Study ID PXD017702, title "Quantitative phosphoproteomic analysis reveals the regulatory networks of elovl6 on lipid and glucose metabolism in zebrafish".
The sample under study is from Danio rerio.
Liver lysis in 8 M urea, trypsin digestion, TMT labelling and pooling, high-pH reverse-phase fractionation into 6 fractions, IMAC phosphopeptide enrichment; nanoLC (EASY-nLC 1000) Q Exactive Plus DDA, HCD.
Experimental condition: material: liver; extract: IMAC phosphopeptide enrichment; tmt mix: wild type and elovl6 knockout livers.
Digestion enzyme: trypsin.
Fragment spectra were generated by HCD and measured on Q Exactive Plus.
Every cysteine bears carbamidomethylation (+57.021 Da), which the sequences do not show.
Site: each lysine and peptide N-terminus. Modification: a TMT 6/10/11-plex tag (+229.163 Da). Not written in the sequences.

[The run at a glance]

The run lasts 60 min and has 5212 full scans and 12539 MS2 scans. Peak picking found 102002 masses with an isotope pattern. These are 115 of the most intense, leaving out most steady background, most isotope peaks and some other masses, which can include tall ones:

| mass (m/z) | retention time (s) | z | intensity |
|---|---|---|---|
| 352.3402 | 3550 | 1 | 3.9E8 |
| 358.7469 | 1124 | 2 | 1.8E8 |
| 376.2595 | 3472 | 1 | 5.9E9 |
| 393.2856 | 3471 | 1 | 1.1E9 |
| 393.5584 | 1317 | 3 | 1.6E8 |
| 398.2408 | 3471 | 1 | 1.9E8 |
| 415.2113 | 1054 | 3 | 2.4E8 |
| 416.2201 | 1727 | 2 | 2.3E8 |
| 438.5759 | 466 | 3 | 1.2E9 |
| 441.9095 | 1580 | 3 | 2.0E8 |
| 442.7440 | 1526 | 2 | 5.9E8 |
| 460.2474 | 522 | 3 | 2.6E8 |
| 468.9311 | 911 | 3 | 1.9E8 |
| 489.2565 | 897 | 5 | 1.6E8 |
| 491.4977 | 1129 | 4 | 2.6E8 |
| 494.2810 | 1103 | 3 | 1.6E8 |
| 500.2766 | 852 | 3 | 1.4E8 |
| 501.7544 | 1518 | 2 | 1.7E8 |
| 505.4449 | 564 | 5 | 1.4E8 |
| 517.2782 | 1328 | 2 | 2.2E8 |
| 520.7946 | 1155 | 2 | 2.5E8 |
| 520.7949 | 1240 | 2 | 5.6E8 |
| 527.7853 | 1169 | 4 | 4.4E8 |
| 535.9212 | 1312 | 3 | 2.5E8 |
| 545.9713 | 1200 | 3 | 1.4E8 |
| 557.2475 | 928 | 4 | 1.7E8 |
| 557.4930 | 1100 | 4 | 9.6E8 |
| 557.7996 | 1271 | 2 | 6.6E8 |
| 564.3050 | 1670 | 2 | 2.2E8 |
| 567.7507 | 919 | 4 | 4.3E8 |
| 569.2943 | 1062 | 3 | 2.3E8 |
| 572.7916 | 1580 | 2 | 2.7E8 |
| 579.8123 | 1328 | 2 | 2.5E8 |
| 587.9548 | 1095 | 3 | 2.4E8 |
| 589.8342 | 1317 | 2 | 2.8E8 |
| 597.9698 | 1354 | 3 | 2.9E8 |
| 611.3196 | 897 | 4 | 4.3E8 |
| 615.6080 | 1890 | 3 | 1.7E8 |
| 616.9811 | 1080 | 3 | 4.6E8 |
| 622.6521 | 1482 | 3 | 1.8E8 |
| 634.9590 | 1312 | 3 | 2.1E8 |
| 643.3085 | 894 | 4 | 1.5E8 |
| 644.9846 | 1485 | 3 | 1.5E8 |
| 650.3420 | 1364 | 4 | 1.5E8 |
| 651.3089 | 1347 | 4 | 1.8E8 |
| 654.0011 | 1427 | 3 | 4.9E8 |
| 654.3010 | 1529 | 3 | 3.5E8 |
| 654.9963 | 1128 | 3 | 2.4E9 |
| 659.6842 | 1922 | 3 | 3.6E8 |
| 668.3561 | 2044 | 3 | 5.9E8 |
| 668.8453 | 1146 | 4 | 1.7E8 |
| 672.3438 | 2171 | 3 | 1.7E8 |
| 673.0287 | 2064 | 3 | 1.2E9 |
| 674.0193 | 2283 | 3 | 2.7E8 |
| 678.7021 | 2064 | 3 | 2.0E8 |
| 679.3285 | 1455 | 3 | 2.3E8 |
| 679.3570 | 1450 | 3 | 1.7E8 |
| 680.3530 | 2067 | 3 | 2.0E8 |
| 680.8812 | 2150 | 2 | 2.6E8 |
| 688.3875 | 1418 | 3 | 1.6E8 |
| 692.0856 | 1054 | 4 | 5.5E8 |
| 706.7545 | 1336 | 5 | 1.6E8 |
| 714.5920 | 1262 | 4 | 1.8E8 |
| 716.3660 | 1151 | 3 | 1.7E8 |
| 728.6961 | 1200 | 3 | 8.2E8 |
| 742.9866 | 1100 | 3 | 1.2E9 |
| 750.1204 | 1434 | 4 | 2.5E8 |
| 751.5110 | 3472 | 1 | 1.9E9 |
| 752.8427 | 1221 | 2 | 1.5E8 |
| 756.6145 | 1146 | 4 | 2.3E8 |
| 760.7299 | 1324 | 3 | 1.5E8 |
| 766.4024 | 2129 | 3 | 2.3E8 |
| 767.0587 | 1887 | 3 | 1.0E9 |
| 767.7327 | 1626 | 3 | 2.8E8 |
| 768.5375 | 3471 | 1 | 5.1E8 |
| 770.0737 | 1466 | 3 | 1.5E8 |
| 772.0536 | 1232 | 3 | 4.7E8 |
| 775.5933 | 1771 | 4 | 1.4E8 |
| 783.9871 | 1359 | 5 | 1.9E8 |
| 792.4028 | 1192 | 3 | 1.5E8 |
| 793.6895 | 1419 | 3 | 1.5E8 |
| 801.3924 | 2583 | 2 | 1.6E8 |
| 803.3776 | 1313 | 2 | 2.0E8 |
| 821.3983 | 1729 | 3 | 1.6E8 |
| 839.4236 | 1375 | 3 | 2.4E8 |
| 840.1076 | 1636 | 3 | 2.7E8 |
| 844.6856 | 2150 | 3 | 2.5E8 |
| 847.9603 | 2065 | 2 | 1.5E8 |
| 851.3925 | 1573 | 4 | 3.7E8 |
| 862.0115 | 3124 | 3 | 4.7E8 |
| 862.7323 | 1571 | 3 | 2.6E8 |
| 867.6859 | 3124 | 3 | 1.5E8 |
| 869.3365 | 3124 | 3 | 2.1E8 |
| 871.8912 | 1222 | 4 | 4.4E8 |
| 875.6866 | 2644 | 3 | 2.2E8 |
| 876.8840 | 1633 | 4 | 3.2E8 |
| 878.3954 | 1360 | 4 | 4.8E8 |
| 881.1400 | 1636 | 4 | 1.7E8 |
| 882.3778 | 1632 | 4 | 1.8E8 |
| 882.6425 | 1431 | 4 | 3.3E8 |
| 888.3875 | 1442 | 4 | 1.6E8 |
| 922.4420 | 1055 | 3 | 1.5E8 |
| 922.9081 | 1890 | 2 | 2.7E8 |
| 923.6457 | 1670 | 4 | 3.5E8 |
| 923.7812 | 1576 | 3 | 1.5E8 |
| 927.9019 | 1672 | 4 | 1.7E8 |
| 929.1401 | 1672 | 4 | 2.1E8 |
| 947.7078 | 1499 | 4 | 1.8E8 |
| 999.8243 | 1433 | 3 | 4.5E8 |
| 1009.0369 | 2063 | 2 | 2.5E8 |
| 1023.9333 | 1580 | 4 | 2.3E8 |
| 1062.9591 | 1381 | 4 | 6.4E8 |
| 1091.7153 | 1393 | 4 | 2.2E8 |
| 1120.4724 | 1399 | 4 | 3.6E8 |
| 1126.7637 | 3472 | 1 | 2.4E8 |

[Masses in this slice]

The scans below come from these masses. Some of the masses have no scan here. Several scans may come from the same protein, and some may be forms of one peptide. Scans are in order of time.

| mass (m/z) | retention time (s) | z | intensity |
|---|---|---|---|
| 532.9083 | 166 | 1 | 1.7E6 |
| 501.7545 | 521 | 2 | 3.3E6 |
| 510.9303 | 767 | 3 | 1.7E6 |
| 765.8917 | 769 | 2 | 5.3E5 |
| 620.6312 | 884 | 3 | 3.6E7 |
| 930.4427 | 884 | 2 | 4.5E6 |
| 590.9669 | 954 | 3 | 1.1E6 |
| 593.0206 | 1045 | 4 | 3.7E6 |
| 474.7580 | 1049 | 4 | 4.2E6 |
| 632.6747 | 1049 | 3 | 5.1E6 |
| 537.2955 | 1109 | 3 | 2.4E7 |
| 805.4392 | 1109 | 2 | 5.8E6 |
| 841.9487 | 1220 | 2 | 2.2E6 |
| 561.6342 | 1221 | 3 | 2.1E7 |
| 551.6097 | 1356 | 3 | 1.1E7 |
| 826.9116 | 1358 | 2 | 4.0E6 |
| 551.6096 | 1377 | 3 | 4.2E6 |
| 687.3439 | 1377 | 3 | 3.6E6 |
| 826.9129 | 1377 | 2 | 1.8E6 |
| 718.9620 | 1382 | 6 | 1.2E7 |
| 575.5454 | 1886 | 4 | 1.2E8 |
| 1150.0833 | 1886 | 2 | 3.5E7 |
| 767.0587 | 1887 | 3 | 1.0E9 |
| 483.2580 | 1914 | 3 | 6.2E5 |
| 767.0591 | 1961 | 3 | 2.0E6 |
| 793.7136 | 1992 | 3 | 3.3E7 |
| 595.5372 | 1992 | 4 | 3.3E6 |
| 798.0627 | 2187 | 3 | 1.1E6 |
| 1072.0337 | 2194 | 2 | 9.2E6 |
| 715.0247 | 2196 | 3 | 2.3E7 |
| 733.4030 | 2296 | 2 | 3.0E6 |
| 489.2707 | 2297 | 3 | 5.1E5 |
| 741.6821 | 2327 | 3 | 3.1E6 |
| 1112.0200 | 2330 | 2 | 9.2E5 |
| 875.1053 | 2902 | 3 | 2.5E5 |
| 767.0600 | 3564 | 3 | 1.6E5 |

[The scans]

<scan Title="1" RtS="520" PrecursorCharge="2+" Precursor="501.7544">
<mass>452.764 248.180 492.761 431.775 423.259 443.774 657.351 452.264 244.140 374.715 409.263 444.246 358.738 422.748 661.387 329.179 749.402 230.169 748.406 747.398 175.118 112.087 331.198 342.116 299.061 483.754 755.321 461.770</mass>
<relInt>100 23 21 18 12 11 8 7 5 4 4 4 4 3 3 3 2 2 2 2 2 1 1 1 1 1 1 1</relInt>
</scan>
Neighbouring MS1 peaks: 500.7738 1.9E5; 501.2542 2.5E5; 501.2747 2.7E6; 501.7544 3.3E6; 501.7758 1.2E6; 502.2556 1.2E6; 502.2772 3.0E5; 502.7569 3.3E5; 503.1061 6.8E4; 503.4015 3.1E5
Ions assigned: no assignments
Sequence: unidentified

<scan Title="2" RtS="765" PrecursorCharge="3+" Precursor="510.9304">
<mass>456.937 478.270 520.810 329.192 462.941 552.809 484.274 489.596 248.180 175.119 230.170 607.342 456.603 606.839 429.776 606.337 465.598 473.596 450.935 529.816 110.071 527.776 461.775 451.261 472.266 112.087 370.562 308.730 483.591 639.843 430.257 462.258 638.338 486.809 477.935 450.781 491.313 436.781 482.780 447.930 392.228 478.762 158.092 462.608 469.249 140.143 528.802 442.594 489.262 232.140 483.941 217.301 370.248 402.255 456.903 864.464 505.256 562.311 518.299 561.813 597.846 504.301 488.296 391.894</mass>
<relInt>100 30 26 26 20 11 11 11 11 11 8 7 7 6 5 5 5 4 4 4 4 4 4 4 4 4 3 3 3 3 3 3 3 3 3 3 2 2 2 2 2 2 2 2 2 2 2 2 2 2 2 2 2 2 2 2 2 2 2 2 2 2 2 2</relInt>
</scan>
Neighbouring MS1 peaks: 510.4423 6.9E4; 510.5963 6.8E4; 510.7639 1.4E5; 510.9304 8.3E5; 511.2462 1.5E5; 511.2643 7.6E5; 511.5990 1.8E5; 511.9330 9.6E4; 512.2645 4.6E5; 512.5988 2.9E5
Ions assigned: 112.087 is imm. R-17 | 158.092 is y1-17 | 175.119 is y1 | 230.170 is tag ion | 232.140 is y2 | 329.192 is y3 | 469.249 is y5-98 | 478.270 is precursor-98^3 | 482.780 is b4^2 | 489.596 is precursor-64^3 | 505.256 is precursor-17^3 | 518.299 is b5^2 | 528.802 is y8-98^2 | 552.809 is b6-98^2
Sequence: M[+15.9949]KTEAS[+79.9663]PGR
Confidence: 0.90
From: Arginine/serine-rich protein 1 (rsrp1, Q1ECZ9)

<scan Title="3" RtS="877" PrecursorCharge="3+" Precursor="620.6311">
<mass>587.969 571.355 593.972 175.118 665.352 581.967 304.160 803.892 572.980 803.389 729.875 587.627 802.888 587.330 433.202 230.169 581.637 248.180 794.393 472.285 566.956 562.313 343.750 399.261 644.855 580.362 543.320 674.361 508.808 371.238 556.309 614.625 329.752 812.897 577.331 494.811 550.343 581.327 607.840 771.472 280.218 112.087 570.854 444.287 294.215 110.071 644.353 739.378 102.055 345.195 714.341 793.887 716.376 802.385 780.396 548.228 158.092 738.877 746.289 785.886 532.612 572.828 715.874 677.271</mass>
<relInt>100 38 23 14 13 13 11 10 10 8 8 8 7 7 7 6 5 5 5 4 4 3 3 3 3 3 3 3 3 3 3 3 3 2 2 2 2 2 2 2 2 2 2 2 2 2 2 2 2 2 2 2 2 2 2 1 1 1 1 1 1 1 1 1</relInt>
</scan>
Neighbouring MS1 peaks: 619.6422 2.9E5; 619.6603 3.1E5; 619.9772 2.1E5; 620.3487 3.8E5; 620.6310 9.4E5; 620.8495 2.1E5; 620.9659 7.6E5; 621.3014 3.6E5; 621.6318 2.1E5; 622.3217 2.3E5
Ions assigned: 102.055 is imm. E | 112.087 is imm. R-17 | 158.092 is y1-17 | 175.118 is y1 | 230.169 is tag ion | 294.215 is b1^2 | 304.160 is y2 | 343.750 is b2^2 | 433.202 is y3 | 444.287 is b4^2 | 508.808 is b5^2 | 543.320 is b6-98^2 | 548.228 is y4 | 587.969 is precursor-98^3 | 607.840 is b7-98^2 | 614.625 is precursor-18^3 | 665.352 is b8-98^2 | 677.271 is y5 | 714.341 is b8^2 | 729.875 is b9-98^2 | 746.289 is y6-98 | 794.393 is b10-98^2
Sequence: KVSNES[+79.9663]EDEER
Confidence: 0.99
From: WASP homolog-associated protein with actin, membranes and microtubules (whamm, A0AC58HW13)

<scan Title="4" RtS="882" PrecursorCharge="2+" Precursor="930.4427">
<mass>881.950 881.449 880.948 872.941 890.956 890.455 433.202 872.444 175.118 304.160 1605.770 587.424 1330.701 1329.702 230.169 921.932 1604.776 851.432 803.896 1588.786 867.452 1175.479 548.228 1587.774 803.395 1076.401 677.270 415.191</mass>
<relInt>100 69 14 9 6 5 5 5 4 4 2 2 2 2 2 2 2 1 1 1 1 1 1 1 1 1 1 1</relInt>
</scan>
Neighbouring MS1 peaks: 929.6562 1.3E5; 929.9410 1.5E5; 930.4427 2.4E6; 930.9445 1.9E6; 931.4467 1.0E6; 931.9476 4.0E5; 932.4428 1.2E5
Ions assigned: 175.118 is y1 | 230.169 is tag ion | 304.160 is y2 | 415.191 is y3-18 | 433.202 is y3 | 548.228 is y4 | 587.424 is b1 | 677.270 is y5 | 881.449 is precursor-98^2 | 881.950 is precursor-98^2 isotope | 921.932 is precursor-17^2 | 1076.401 is y9-98 | 1175.479 is y10-98 | 1329.702 is b8-98 | 1330.701 is b8-98 isotope | 1587.774 is b10-98 | 1588.786 is b10-98 isotope
Sequence: KVSNES[+79.9663]EDEER
Confidence: 0.50
Other contenders: KVS[+79.9663]NESEDEER (0.50)
The doubt is over which residue is modified.
From: WASP homolog-associated protein with actin, membranes and microtubules (whamm, A0AC58HW13)

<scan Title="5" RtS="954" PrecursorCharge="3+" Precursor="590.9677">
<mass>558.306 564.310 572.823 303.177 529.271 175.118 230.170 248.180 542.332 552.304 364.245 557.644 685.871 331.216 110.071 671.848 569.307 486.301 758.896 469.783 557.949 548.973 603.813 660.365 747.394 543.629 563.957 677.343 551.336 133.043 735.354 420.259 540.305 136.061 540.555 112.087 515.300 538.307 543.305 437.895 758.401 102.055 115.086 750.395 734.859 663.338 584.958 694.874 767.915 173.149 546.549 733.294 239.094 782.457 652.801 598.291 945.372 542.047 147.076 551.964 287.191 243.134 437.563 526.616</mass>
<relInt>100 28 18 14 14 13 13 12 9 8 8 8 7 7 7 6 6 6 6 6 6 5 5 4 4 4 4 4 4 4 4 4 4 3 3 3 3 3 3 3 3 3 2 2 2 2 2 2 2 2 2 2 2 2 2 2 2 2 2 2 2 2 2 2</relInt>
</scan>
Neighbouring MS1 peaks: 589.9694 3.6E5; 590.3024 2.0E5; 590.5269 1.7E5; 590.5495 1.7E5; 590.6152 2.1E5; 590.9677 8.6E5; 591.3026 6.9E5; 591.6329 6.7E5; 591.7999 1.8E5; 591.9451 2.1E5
Ions assigned: no assignments
Sequence: not identified

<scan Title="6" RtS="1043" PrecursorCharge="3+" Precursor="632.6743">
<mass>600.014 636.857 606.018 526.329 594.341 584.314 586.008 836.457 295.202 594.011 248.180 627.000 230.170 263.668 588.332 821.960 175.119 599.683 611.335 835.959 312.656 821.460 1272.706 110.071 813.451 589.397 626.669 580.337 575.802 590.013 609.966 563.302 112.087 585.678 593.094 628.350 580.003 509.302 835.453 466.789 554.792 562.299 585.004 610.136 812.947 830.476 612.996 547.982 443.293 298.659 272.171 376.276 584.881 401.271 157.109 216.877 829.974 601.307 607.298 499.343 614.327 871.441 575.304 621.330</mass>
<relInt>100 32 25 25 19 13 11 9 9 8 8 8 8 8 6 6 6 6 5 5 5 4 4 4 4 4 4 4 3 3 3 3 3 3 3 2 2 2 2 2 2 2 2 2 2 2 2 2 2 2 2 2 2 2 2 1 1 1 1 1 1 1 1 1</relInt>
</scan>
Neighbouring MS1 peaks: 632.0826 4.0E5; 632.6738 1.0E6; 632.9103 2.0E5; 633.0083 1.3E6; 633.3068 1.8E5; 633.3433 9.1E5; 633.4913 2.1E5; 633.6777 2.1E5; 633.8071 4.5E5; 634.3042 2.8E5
Ions assigned: 112.087 is imm. R-17 | 157.109 is y1-18 | 175.119 is y1 | 230.170 is tag ion | 263.668 is b3-98^2 | 295.202 is y3^2 | 312.656 is b3^2 | 443.293 is b2 | 526.329 is b3-98 | 588.332 is y9^2 | 589.397 is y3 | 600.014 is precursor-98^3 | 626.669 is precursor-18^3 | 627.000 is precursor-17^3 | 628.350 is y10-17^2 | 636.857 is y10^2 | 1272.706 is y10
Sequence: GRT[+79.9663]PPSSSLDKGR
Confidence: 0.90
From: NF-kappa-B-repressing factor (nkrf, A0A0R4IUL8)

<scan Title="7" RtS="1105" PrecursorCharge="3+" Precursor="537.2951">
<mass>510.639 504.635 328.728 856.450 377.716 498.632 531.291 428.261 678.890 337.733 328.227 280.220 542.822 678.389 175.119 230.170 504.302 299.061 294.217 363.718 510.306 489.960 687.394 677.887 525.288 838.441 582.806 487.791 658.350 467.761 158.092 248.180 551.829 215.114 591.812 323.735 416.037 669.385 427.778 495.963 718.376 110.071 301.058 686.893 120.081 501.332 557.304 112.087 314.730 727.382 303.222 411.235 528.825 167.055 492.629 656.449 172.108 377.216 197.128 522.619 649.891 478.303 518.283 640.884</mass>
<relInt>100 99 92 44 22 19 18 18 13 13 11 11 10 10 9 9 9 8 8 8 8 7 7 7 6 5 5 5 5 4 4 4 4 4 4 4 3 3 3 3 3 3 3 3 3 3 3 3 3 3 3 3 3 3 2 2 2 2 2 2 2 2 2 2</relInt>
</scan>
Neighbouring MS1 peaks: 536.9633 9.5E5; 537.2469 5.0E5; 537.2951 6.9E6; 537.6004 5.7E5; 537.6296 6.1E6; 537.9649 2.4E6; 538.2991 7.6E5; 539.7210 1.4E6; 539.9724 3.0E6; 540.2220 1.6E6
Ions assigned: 112.087 is imm. R-17 | 158.092 is y1-17 | 175.119 is y1 | 197.128 is int. PV | 215.114 is y2-17 | 230.170 is tag ion | 294.217 is b1^2 | 328.728 is b2-98^2 | 377.716 is b2^2 | 411.235 is y4-17 | 427.778 is b4-98^2 | 428.261 is y4 | 467.761 is b4-18^2 | 478.303 is b5-98^2 | 504.635 is precursor-98^3 | 518.283 is b5-18^2 | 531.291 is precursor-18^3 | 542.822 is b6-98^2 | 557.304 is y5 | 582.806 is b6-18^2 | 591.812 is b6^2 | 640.884 is b8-98^2 | 656.449 is b2-98 | 658.350 is y6 | 718.376 is b9^2 | 838.441 is y8-18 | 856.450 is y8
Sequence: KS[+79.9663]PTTEPVGR
Confidence: 0.99
From: Perilipin-1 isoform X1 (plin1, A0AC58HWR8)

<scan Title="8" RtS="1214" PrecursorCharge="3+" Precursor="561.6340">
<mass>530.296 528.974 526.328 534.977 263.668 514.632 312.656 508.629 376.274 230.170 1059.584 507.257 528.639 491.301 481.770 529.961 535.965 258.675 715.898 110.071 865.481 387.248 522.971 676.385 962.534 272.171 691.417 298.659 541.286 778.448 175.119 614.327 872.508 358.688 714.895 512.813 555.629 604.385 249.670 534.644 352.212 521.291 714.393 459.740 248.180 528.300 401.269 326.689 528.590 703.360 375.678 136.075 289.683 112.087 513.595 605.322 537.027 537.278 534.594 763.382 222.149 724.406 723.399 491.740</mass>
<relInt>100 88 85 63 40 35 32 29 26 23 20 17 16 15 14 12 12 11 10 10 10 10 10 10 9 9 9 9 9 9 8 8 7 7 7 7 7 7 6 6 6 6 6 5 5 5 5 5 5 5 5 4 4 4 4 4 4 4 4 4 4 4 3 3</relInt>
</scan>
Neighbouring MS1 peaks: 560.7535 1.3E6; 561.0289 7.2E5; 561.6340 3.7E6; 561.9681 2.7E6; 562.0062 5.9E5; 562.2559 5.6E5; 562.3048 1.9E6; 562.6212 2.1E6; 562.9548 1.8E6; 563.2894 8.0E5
Relative to scan 6, this peptide measures about 213.12 Da lighter. The peaks in common include scan 6's b3^2. Shifted by that mass, divided by the ion's charge: that scan's y3 to 376.274 (y1 here), y9^2 to 481.770 (y7^2 here), y10 to 1059.584 (y8 here), y10^2 to 530.296 (y8^2 here).
Ions assigned: 112.087 is imm. R-17 | 222.149 is b2^2 | 230.170 is tag ion | 263.668 is b3-98^2 | 312.656 is b3^2 | 376.274 is y1 | 481.770 is y7^2 | 491.301 is y2 | 521.291 is y8-18^2 | 526.328 is b3-98 | 528.974 is precursor-98^3 | 530.296 is y8^2 | 555.629 is precursor-18^3 | 604.385 is y3 | 605.322 is b10-98^2 | 691.417 is y4 | 778.448 is y5 | 865.481 is y6 | 962.534 is y7 | 1059.584 is y8
Sequence: GRT[+79.9663]PPSSSLDK
Confidence: 0.99
From: NF-kappa-B-repressing factor (nkrf, A0A0R4IUL8)

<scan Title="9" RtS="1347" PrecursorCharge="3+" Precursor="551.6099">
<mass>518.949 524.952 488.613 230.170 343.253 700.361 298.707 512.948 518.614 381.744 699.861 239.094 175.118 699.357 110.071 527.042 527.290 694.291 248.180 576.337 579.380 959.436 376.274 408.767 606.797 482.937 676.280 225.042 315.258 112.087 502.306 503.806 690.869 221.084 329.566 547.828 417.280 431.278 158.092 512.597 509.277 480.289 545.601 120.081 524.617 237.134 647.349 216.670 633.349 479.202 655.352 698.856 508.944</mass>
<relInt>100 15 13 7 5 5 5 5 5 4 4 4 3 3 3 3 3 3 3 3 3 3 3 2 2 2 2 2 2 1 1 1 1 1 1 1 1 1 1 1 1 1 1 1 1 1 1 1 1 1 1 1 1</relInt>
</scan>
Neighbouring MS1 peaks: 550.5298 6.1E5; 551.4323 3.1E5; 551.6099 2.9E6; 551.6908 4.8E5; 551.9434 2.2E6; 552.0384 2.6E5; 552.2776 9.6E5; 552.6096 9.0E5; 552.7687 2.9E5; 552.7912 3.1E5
Ions assigned: 112.087 is imm. R-17 | 158.092 is y1-17 | 175.118 is y1 | 230.170 is tag ion | 298.707 is b3^2 | 315.258 is a1 | 343.253 is b1 | 381.744 is b5-98^2 | 431.278 is b6-98^2 | 479.202 is y4 | 518.949 is precursor-98^3 | 545.601 is precursor-18^3 | 579.380 is b3-17 | 606.797 is y11-98^2 | 647.349 is b10-98^2 | 676.280 is y6-18 | 690.869 is b11-98^2 | 694.291 is y6 | 959.436 is y9-98
Sequence: IPRPS[+79.9663]VSQGCSR
Confidence: 0.99
From: CLIP-associating protein 2 (clasp2, Q6NYW6)

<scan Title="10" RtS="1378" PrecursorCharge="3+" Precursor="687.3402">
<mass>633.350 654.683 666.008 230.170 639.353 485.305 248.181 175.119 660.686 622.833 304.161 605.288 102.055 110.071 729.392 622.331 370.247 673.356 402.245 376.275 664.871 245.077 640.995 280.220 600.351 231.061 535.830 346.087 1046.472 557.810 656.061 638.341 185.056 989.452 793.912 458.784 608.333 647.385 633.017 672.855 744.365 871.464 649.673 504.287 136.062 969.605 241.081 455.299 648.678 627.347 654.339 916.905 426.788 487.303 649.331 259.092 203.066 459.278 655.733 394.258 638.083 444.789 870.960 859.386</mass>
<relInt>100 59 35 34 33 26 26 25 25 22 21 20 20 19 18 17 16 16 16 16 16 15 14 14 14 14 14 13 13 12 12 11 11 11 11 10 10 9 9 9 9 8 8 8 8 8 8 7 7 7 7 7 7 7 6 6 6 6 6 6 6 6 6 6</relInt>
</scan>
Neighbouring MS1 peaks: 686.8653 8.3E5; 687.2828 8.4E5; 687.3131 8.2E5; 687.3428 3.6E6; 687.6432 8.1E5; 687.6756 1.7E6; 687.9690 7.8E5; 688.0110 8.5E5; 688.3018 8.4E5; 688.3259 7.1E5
Ions assigned: 102.055 is imm. E | 175.119 is y1 | 230.170 is tag ion | 304.161 is y2 | 402.245 is b3-98^2 | 458.784 is b4-98^2 | 487.303 is b5-98^2 | 535.830 is b6-98^2 | 605.288 is y5 | 654.683 is precursor-98^3 | 666.008 is precursor-64^3 | 989.452 is y9 | 1046.472 is y10
Sequence: KM[+15.9949]S[+79.9663]IGPATDATEER
Confidence: 0.99
From: Kinase D-interacting substrate of 220 kDa (kidins220a, A0A8M3AUG3)

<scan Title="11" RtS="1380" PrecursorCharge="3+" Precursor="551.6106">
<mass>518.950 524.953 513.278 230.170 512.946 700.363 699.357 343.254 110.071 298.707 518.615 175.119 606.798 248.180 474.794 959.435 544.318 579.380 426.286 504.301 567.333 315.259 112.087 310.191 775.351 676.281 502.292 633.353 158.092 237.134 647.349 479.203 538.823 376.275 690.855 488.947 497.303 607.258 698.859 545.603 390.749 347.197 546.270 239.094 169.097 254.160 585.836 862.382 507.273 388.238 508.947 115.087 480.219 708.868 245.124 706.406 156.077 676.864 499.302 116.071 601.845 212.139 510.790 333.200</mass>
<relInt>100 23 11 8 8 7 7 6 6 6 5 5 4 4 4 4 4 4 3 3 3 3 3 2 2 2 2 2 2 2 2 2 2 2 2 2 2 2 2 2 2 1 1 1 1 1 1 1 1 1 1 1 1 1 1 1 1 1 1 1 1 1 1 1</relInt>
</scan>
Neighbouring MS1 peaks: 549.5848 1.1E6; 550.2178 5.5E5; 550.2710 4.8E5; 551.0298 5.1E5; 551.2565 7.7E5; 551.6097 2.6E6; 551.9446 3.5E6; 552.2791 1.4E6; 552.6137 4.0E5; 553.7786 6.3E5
Same precursor as scan 9. A modification may sit on another residue here, which would move the fragments between the two sites. Recurring here: that scan's b1, b3^2, y1 and y4.
Ions assigned: 112.087 is imm. R-17 | 158.092 is y1-17 | 175.119 is y1 | 230.170 is tag ion | 245.124 is y2-17 | 254.160 is int. PR | 298.707 is b3^2 | 315.259 is a1 | 343.254 is b1 | 390.749 is b5^2 | 474.794 is b7-98^2 | 479.203 is y4 | 480.219 is y9-98^2 | 518.950 is precursor-98^3 | 538.823 is b8-98^2 | 545.603 is precursor-18^3 | 567.333 is b9-98^2 | 579.380 is b3-17 | 606.798 is y11-98^2 | 607.258 is y5 | 647.349 is b10-98^2 | 676.281 is y6-98 | 775.351 is y7-98 | 862.382 is y8-98 | 959.435 is y9-98
Sequence: IPRPSVS[+79.9663]QGCSR
Confidence: 0.99
From: CLIP-associating protein 2 (clasp2, Q6NYW6)

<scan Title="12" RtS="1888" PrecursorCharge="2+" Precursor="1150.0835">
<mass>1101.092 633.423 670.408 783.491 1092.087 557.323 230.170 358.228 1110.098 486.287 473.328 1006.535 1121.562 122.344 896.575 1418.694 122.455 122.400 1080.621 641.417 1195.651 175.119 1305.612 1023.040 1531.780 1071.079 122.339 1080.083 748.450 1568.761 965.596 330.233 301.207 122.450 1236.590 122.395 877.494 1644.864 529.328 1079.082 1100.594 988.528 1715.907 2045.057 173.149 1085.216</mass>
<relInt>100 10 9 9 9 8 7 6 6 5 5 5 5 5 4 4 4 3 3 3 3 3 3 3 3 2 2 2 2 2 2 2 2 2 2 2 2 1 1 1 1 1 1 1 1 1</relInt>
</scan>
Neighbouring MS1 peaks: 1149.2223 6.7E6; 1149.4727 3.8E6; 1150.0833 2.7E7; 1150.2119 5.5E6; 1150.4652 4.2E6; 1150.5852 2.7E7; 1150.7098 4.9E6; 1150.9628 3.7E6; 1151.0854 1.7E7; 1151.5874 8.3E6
Ions assigned: 175.119 is y1 | 230.170 is tag ion | 330.233 is a1 | 358.228 is b1 | 486.287 is b2 | 529.328 is a3 | 557.323 is b3 | 633.423 is y3 | 670.408 is b4 | 748.450 is y4 | 783.491 is b5 | 877.494 is y5 | 896.575 is b6 | 965.596 is b7-98 | 988.528 is y6-18 | 1006.535 is y6 | 1080.621 is b8-98 | 1101.092 is precursor-98^2 | 1121.562 is y7 | 1195.651 is b9-98 | 1236.590 is y8 | 1305.612 is y9-98 | 1418.694 is y10-98 | 1531.780 is y11-98 | 1568.761 is b12-98 | 1644.864 is y12-98 | 1715.907 is y13-98
Sequence: QQALLLS[+79.9663]DDEEDTKR
Confidence: 0.99
From: Eukaryotic translation initiation factor 3 subunit C (eif3c, Q6PFQ2)

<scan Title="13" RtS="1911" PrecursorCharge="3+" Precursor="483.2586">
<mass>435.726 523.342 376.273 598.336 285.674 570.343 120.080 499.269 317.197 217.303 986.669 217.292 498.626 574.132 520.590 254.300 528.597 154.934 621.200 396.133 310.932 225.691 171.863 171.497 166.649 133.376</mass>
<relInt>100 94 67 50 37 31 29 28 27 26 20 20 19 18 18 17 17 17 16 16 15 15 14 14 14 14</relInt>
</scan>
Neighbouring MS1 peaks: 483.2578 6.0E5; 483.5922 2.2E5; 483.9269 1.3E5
Ions assigned: no assignments
Sequence: not identified

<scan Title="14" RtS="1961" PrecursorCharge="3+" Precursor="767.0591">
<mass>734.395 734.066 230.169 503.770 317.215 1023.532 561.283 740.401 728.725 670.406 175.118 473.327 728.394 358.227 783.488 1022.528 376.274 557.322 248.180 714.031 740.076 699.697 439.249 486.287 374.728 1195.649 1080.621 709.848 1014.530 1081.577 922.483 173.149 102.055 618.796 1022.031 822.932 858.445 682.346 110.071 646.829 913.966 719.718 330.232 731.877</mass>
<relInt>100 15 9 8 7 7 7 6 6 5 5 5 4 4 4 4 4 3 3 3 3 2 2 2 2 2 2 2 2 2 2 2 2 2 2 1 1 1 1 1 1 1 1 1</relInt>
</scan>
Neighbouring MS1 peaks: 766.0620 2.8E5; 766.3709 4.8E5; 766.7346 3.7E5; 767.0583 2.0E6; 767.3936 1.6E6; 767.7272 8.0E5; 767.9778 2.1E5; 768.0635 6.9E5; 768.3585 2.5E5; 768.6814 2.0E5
Same neutral mass as scan 12, in a different charge state. The peaks in common include scan 12's b1, b2, b3, b4, b5 and y1.
Ions assigned: 102.055 is imm. E | 175.118 is y1 | 230.169 is tag ion | 317.215 is y3^2 | 330.232 is a1 | 358.227 is b1 | 374.728 is y4^2 | 439.249 is y5^2 | 486.287 is b2 | 503.770 is y6^2 | 557.322 is b3 | 561.283 is y7^2 | 618.796 is y8^2 | 670.406 is b4 | 709.848 is y10-98^2 | 734.395 is precursor-98^3 | 783.488 is b5 | 822.932 is y12-98^2 | 858.445 is y13-98^2 | 922.483 is y14-98^2 | 1080.621 is b8-98 | 1195.649 is b9-98
Sequence: QQALLLS[+79.9663]DDEEDTKR
Confidence: 0.99
From: Eukaryotic translation initiation factor 3 subunit C (eif3c, Q6PFQ2)

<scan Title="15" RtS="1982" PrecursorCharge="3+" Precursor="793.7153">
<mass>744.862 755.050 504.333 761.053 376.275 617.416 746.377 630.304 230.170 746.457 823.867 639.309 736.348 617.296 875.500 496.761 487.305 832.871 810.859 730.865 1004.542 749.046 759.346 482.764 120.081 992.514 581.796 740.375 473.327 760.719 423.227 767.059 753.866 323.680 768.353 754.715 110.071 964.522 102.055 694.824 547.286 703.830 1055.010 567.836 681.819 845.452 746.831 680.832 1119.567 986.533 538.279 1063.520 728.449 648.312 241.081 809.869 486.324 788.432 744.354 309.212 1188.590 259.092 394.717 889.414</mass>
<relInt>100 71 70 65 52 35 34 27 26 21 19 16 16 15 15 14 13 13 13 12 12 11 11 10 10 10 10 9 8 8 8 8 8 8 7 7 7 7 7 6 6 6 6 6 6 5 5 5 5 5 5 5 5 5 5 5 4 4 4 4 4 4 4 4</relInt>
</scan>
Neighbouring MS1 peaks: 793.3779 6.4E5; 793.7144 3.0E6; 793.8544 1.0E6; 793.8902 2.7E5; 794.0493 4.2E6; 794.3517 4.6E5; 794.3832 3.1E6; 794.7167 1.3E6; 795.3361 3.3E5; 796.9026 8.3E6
Ions assigned: 102.055 is imm. E | 120.081 is imm. F | 230.170 is tag ion | 241.081 is int. EE-18 | 259.092 is int. EE | 309.212 is y3^2 | 323.680 is b3^2 | 376.275 is y1 | 394.717 is b5^2 | 423.227 is b6^2 | 486.324 is y2-18 | 487.305 is y2-17 | 496.761 is b7^2 | 504.333 is y2 | 538.279 is b8-18^2 | 547.286 is b8^2 | 581.796 is b9-98^2 | 617.416 is y3 | 639.309 is b10-98^2 | 703.830 is b11-98^2 | 728.449 is y4-18 | 746.457 is y4 | 761.053 is precursor-98^3 | 768.353 is b12-98^2 | 788.432 is b5 | 832.871 is b13-98^2 | 845.452 is b6 | 875.500 is y5 | 889.414 is b14-98^2 | 964.522 is a7 | 986.533 is y6-18 | 992.514 is b7 | 1004.542 is y6 | 1119.567 is y7 | 1188.590 is y8-98
Sequence: RMEAAGFTS[+79.9663]DEEEIQK
Confidence: 0.85
Other contenders: RMEAAGFT[+79.9663]SDEEEIQK (0.15)
The doubt is over which residue is modified.
From: Protein canopy homolog 3 (cnpy3, A3KNS2)

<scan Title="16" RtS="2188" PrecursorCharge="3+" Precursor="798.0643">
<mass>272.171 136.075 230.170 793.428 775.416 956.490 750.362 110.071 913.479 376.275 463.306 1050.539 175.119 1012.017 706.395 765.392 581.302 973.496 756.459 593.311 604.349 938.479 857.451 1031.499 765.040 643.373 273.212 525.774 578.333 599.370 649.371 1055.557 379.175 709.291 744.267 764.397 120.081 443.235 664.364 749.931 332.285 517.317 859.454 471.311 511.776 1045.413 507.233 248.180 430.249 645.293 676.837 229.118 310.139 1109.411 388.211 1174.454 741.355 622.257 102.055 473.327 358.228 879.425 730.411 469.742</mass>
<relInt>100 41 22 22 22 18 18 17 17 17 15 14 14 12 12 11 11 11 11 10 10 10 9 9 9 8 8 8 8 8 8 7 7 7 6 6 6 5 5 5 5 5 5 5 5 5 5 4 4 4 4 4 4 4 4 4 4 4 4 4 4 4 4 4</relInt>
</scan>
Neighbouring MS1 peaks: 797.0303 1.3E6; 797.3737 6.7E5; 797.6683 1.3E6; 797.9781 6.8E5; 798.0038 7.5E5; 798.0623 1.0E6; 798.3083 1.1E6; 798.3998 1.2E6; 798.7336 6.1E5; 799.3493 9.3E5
Ions assigned: 110.071 is imm. H | 175.119 is y1 | 230.170 is tag ion | 272.171 is y2 | 310.139 is int. PPD | 517.317 is b3 | 525.774 is b8^2 | 581.302 is y5 | 604.349 is b4 | 857.451 is b15-98^2 | 913.479 is b7 | 1012.017 is b18-98^2 | 1050.539 is b8
Sequence: SLSSPPDHPPSVTLS[+79.9663]PPDPR
Confidence: 0.65
Other contenders: SLSSPPDHPPS[+79.9663]VTLSPPDPR (0.15); SLSSPPDHPPSVT[+79.9663]LSPPDPR (0.10)
The doubt is over which residue is modified.
From: Zinc finger CCCH domain-containing protein 6 (zc3h6, A0A8N7UVR9)

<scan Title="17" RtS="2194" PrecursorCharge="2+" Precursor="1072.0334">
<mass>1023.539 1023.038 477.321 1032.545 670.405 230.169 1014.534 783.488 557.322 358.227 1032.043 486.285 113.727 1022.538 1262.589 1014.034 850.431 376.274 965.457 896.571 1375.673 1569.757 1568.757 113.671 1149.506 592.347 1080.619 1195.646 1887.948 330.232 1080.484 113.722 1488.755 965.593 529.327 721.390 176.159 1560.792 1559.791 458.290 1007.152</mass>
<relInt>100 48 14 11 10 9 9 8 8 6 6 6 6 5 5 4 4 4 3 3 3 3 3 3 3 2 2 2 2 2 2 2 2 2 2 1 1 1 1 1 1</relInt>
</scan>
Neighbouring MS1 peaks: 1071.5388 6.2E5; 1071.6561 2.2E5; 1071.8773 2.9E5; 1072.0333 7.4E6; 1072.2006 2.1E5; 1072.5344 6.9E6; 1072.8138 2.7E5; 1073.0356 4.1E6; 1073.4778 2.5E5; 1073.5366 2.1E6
Against scan 12, the neutral mass is about 156.10 Da lighter. Shared peaks include that scan's b1, b2, b3, b4, b5 and b6. Shifted by that mass: scan 12's y3 to 477.321 (y2 here), y4 to 592.347 (y3 here), y5 to 721.390 (y4 here), y6 to 850.431 (y5 here), y7 to 965.457 (y6 here).
Ions assigned: 230.169 is tag ion | 330.232 is a1 | 358.227 is b1 | 376.274 is y1 | 458.290 is a2 | 477.321 is y2 | 486.285 is b2 | 529.327 is a3 | 557.322 is b3 | 592.347 is y3 | 670.405 is b4 | 721.390 is y4 | 783.488 is b5 | 850.431 is y5 | 896.571 is b6 | 965.457 is y6 | 965.593 is b7-98 | 1023.038 is precursor-98^2 | 1023.539 is precursor-98^2 isotope | 1080.484 is y7 | 1080.619 is b8-98 | 1149.506 is y8-98 | 1195.646 is b9-98 | 1262.589 is y9-98 | 1375.673 is y10-98 | 1488.755 is y11-98 | 1559.791 is y12-98 | 1560.792 is y12-98 isotope | 1568.757 is b12-98 | 1569.757 is b12-98 isotope
Sequence: QQALLLS[+79.9663]DDEEDTK
Confidence: 0.99
From: Eukaryotic translation initiation factor 3 subunit C (eif3c, Q6PFQ2)

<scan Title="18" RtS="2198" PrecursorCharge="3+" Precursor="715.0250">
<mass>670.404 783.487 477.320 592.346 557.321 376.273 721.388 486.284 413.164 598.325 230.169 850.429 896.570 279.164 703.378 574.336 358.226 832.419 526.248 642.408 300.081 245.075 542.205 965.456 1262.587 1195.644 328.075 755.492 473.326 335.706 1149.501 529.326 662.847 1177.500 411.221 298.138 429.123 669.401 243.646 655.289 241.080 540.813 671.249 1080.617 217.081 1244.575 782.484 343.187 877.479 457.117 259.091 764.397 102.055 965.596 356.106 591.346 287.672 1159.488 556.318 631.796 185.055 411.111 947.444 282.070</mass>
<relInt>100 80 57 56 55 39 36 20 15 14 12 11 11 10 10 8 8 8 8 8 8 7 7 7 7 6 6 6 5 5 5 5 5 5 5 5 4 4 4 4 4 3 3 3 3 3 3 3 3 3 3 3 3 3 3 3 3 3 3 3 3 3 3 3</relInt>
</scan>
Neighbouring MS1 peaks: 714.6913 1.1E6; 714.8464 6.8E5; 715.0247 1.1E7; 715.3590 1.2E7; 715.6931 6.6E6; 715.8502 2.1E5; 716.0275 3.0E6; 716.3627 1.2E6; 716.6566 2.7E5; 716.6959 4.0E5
The same neutral mass as scan 17, in a different charge state and at about the same time. Recurring here: scan 17's b5, b6, y1, y2, y3, y4, y5 and y6.
Ions assigned: 102.055 is imm. E | 217.081 is int. DT | 230.169 is tag ion | 241.080 is int. EE-18 | 245.075 is int. DE | 259.091 is int. EE | 287.672 is y3-18^2 | 358.226 is b1 | 376.273 is y1 | 477.320 is y2 | 486.284 is b2 | 529.326 is a3 | 557.321 is b3 | 574.336 is y3-18 | 592.346 is y3 | 631.796 is y9-98^2 | 642.408 is a4 | 670.404 is b4 | 703.378 is y4-18 | 721.388 is y4 | 755.492 is a5 | 783.487 is b5 | 832.419 is y5-18 | 850.429 is y5 | 896.570 is b6 | 947.444 is y6-18 | 965.456 is y6 | 965.596 is b7-98 | 1080.617 is b8-98 | 1149.501 is y8-98 | 1195.644 is b9-98 | 1262.587 is y9-98
Sequence: QQALLLS[+79.9663]DDEEDTK
Confidence: 0.99
From: Eukaryotic translation initiation factor 3 subunit C (eif3c, Q6PFQ2)

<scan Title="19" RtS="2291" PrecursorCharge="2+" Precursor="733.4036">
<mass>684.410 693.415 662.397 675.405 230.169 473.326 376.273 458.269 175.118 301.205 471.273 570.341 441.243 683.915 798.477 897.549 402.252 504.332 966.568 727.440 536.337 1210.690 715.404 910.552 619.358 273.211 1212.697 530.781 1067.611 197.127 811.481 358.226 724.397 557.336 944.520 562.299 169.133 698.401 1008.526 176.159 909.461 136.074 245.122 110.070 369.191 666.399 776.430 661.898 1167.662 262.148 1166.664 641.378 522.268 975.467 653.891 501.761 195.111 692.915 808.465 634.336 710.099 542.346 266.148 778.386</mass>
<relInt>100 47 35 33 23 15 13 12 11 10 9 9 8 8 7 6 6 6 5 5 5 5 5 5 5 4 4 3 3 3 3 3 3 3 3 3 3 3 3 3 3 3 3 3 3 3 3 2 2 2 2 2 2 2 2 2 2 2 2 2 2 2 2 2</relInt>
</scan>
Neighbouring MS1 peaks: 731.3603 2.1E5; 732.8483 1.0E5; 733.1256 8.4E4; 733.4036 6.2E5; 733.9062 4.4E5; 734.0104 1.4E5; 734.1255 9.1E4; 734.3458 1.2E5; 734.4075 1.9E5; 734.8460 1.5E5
Ions assigned: 169.133 is int. VP-28 | 175.118 is y1 | 197.127 is int. VP | 230.169 is tag ion | 245.122 is y2-17 | 262.148 is y2 | 273.211 is a1 | 301.205 is b1 | 402.252 is b2 | 441.243 is y4-17 | 458.269 is y4 | 471.273 is b3-98 | 557.336 is y5 | 570.341 is b4-98 | 641.378 is b5-98 | 684.410 is precursor-98^2 | 698.401 is b6-98 | 724.397 is precursor-18^2 | 727.440 is y7 | 798.477 is y8 | 811.481 is b7-98 | 897.549 is y9 | 909.461 is b7 | 910.552 is b8-98 | 966.568 is y10-98 | 1008.526 is b8 | 1067.611 is y11-98
Sequence: ATS[+79.9663]VAGLVPVSR
Confidence: 0.99
From: Uncharacterized protein isoform X1 (itih3b.2, A0A8M6Z906)

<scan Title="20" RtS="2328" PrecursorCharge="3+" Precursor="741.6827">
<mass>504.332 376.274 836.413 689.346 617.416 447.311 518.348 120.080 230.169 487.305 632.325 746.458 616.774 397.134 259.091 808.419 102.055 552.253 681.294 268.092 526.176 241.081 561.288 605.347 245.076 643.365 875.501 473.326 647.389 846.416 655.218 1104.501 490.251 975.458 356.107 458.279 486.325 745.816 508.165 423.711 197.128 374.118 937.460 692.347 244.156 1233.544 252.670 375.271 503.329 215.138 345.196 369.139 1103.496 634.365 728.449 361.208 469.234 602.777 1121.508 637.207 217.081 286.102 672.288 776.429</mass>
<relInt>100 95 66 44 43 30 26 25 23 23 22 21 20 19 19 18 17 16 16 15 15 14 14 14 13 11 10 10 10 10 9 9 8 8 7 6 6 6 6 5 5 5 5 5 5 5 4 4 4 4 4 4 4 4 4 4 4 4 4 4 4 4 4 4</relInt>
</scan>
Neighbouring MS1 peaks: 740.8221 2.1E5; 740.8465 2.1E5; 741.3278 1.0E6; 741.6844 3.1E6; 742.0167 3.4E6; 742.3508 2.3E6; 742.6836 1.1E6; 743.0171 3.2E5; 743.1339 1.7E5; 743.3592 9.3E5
Compared with scan 15, this peptide measures about 156.10 Da lighter. Recurring here: scan 15's y1, y2, y3, y4 and y5. Moved by the same mass: scan 15's b5 to 632.325 (b4 here), b6 to 689.346 (b5 here), b7 to 836.413 (b6 here).
Ions assigned: 102.055 is imm. E | 120.080 is imm. F | 217.081 is int. DE-28 | 230.169 is tag ion | 241.081 is int. EE-18 | 244.156 is y2-17^2 | 245.076 is int. DE | 252.670 is y2^2 | 259.091 is int. EE | 356.107 is int. DEE-18 | 361.208 is b1 | 374.118 is int. DEE | 376.274 is y1 | 486.325 is y2-18 | 487.305 is y2-17 | 490.251 is b2 | 504.332 is y2 | 561.288 is b3 | 617.416 is y3 | 632.325 is b4 | 689.346 is b5 | 728.449 is y4-18 | 746.458 is y4 | 808.419 is a6 | 836.413 is b6 | 875.501 is y5 | 937.460 is b7 | 1121.508 is b9-98
Sequence: MEAAGFTS[+79.9663]DEEEIQK
Confidence: 0.99
From: Protein canopy homolog 3 (cnpy3, A3KNS2)

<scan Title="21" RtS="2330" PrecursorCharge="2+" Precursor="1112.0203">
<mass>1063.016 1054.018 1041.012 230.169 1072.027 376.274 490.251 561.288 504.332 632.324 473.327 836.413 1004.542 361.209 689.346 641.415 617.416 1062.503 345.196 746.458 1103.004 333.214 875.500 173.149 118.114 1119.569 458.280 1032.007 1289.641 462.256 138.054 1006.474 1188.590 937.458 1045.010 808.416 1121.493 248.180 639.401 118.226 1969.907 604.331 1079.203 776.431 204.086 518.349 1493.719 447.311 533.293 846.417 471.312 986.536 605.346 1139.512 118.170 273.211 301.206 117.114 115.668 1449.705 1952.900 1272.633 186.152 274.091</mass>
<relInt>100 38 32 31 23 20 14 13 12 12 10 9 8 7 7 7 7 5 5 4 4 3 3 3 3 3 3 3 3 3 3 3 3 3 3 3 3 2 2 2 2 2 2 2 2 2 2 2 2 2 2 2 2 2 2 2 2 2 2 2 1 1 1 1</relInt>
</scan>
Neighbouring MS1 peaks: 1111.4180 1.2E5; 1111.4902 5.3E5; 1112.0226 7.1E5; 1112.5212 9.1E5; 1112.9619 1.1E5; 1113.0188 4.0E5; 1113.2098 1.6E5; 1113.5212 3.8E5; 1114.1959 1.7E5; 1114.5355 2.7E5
Same neutral mass as scan 20, at another charge and at about the same time. The peaks in common include scan 20's b5, b6, b7, y1, y2, y3, y4 and y5.
Ions assigned: 230.169 is tag ion | 333.214 is a1 | 361.209 is b1 | 376.274 is y1 | 462.256 is a2 | 490.251 is b2 | 504.332 is y2 | 533.293 is a3 | 561.288 is b3 | 604.331 is a4 | 617.416 is y3 | 632.324 is b4 | 689.346 is b5 | 746.458 is y4 | 808.416 is a6 | 836.413 is b6 | 875.500 is y5 | 937.458 is b7 | 986.536 is y6-18 | 1004.542 is y6 | 1006.474 is b8-98 | 1063.016 is precursor-98^2 | 1103.004 is precursor-18^2 | 1119.569 is y7 | 1188.590 is y8-98 | 1289.641 is y9-98 | 1493.719 is y11-98
Sequence: MEAAGFTS[+79.9663]DEEEIQK
Confidence: 0.98
From: Protein canopy homolog 3 (cnpy3, A3KNS2)

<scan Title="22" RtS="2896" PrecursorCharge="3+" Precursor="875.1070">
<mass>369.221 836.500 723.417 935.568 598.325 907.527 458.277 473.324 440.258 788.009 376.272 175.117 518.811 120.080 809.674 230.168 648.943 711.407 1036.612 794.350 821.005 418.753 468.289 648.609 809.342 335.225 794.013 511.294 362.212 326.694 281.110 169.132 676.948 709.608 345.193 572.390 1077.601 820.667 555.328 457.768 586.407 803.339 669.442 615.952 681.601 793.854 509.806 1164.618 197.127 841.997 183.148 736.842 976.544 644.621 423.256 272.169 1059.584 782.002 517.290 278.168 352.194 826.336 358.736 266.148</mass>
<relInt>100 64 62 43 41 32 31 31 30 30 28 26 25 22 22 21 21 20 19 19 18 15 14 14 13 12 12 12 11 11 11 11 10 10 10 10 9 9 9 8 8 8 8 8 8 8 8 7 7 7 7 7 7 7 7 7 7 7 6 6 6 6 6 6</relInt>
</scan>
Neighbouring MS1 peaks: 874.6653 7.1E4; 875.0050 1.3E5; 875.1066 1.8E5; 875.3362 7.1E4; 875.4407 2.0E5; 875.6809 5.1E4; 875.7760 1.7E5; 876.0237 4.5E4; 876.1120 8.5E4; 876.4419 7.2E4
Ions assigned: 169.132 is int. PV-28 | 175.117 is y1 | 197.127 is int. PV | 230.168 is tag ion | 266.148 is int. PPA | 272.169 is y2 | 345.193 is b1 | 352.194 is y3-17 | 369.221 is y3 | 440.258 is y4 | 458.277 is b2 | 511.294 is y5 | 555.328 is b3 | 598.325 is y6 | 711.407 is y7 | 723.417 is b5 | 836.500 is b6 | 907.527 is y9 | 935.568 is b7 | 976.544 is y10-98 | 1036.612 is b8 | 1077.601 is y11-98 | 1164.618 is y12-98
Sequence: DLPPALVTSS[+79.9663]ASTS[+79.9663]PVLSAAPPR
Confidence: 0.50
Other contenders: DLPPALVTS[+79.9663]SASTS[+79.9663]PVLSAAPPR (0.30); DLPPALVTSSAS[+79.9663]TS[+79.9663]PVLSAAPPR (0.10)
The doubt is over which residue is modified.
From: Sal-like protein 1 (sall1a, F1QI36)

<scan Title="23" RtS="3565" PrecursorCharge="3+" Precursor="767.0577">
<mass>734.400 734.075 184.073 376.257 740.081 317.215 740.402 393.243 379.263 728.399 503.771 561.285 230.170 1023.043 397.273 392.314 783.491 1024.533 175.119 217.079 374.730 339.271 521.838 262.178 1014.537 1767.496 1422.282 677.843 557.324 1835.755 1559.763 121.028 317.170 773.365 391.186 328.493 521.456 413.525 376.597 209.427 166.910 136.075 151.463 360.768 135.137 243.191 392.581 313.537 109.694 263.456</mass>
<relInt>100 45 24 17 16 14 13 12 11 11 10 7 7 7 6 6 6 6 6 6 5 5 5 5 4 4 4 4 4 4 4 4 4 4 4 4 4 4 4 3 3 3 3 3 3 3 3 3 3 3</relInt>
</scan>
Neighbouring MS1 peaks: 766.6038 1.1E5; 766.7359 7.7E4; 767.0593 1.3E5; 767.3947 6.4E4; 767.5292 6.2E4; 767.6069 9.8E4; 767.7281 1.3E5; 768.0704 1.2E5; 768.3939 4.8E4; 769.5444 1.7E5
Same neutral mass as scan 12, at another charge, but 28 min later. Shared peaks include that scan's b3, b5 and y1.
Ions assigned: 175.119 is y1 | 230.170 is tag ion | 317.215 is y3^2 | 374.730 is y4^2 | 503.771 is y6^2 | 557.324 is b3 | 561.285 is y7^2 | 734.400 is precursor-98^3 | 783.491 is b5
Sequence: QQALLLS[+79.9663]DDEEDTKR
Confidence: 0.99
From: Eukaryotic translation initiation factor 3 subunit C (eif3c, Q6PFQ2)

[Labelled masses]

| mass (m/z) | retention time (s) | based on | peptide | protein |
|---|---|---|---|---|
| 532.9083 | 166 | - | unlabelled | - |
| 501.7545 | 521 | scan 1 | unlabelled | - |
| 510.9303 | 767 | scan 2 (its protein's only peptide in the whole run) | M[+15.9949]KTEAS[+79.9663]PGR | rsrp1 (rests on one peptide) |
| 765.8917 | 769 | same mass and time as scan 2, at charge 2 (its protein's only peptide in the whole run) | M[+15.9949]KTEAS[+79.9663]PGR | rsrp1 (rests on one peptide) |
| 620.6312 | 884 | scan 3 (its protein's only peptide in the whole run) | KVSNES[+79.9663]EDEER | whamm (rests on one peptide) |
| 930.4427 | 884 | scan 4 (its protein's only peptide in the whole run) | KVSNES[+79.9663]EDEER (site uncertain) | whamm (rests on one peptide) |
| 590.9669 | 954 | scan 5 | unlabelled | - |
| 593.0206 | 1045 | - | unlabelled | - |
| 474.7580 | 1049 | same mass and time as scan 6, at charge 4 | GRT[+79.9663]PPSSSLDKGR | nkrf |
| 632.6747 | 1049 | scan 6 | GRT[+79.9663]PPSSSLDKGR | nkrf |
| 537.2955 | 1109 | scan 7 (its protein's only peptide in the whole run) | KS[+79.9663]PTTEPVGR | plin1 (rests on one peptide) |
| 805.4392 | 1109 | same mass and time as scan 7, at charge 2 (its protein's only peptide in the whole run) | KS[+79.9663]PTTEPVGR | plin1 (rests on one peptide) |
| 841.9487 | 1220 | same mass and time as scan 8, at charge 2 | GRT[+79.9663]PPSSSLDK | nkrf |
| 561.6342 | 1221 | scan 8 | GRT[+79.9663]PPSSSLDK | nkrf |
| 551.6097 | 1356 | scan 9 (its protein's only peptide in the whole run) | IPRPS[+79.9663]VSQGCSR | clasp2 (rests on one peptide) |
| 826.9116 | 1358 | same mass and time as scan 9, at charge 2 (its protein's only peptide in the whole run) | IPRPS[+79.9663]VSQGCSR | clasp2 (rests on one peptide) |
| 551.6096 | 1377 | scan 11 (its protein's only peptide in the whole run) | IPRPSVS[+79.9663]QGCSR | clasp2 (rests on one peptide) |
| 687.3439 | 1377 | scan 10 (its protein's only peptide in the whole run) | KM[+15.9949]S[+79.9663]IGPATDATEER | kidins220a (rests on one peptide) |
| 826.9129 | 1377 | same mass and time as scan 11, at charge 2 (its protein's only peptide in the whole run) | IPRPSVS[+79.9663]QGCSR | clasp2 (rests on one peptide) |
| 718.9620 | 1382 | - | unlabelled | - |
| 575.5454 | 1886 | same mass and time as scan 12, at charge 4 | QQALLLS[+79.9663]DDEEDTKR | eif3c |
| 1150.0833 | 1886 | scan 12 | QQALLLS[+79.9663]DDEEDTKR | eif3c |
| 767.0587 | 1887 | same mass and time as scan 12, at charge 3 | QQALLLS[+79.9663]DDEEDTKR | eif3c |
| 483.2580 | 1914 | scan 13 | unlabelled | - |
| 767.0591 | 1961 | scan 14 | QQALLLS[+79.9663]DDEEDTKR | eif3c |
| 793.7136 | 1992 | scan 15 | RMEAAGFTS[+79.9663]DEEEIQK (site uncertain) | cnpy3 |
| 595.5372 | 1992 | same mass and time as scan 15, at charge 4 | RMEAAGFTS[+79.9663]DEEEIQK (site uncertain) | cnpy3 |
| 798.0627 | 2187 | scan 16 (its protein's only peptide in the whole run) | SLSSPPDHPPSVTLS[+79.9663]PPDPR (site uncertain) | zc3h6 (rests on one peptide) |
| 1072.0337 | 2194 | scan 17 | QQALLLS[+79.9663]DDEEDTK | eif3c |
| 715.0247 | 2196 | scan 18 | QQALLLS[+79.9663]DDEEDTK | eif3c |
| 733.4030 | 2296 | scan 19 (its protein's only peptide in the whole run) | ATS[+79.9663]VAGLVPVSR | itih3b.2 (rests on one peptide) |
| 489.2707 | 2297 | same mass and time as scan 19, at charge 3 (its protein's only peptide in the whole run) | ATS[+79.9663]VAGLVPVSR | itih3b.2 (rests on one peptide) |
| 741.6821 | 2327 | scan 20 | MEAAGFTS[+79.9663]DEEEIQK | cnpy3 |
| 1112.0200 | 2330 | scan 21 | MEAAGFTS[+79.9663]DEEEIQK | cnpy3 |
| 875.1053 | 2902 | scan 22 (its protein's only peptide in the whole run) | DLPPALVTSS[+79.9663]ASTS[+79.9663]PVLSAAPPR (site uncertain) | sall1a (rests on one peptide) |
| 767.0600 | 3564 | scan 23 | QQALLLS[+79.9663]DDEEDTKR | eif3c |

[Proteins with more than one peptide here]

- Scans 6 and 8: 2 peptides of NF-kappa-B-repressing factor (nkrf, A0A0R4IUL8). These scans cover residues 187-199 of its 861 residues.
- Scans 12, 14, 17, 18 and 23: 2 peptides of Eukaryotic translation initiation factor 3 subunit C (eif3c, Q6PFQ2). These scans cover residues 33-47 of its 926 residues.
- Scans 15, 20 and 21: 2 peptides of Protein canopy homolog 3 (cnpy3, A3KNS2). These scans cover residues 250-265 of its 276 residues.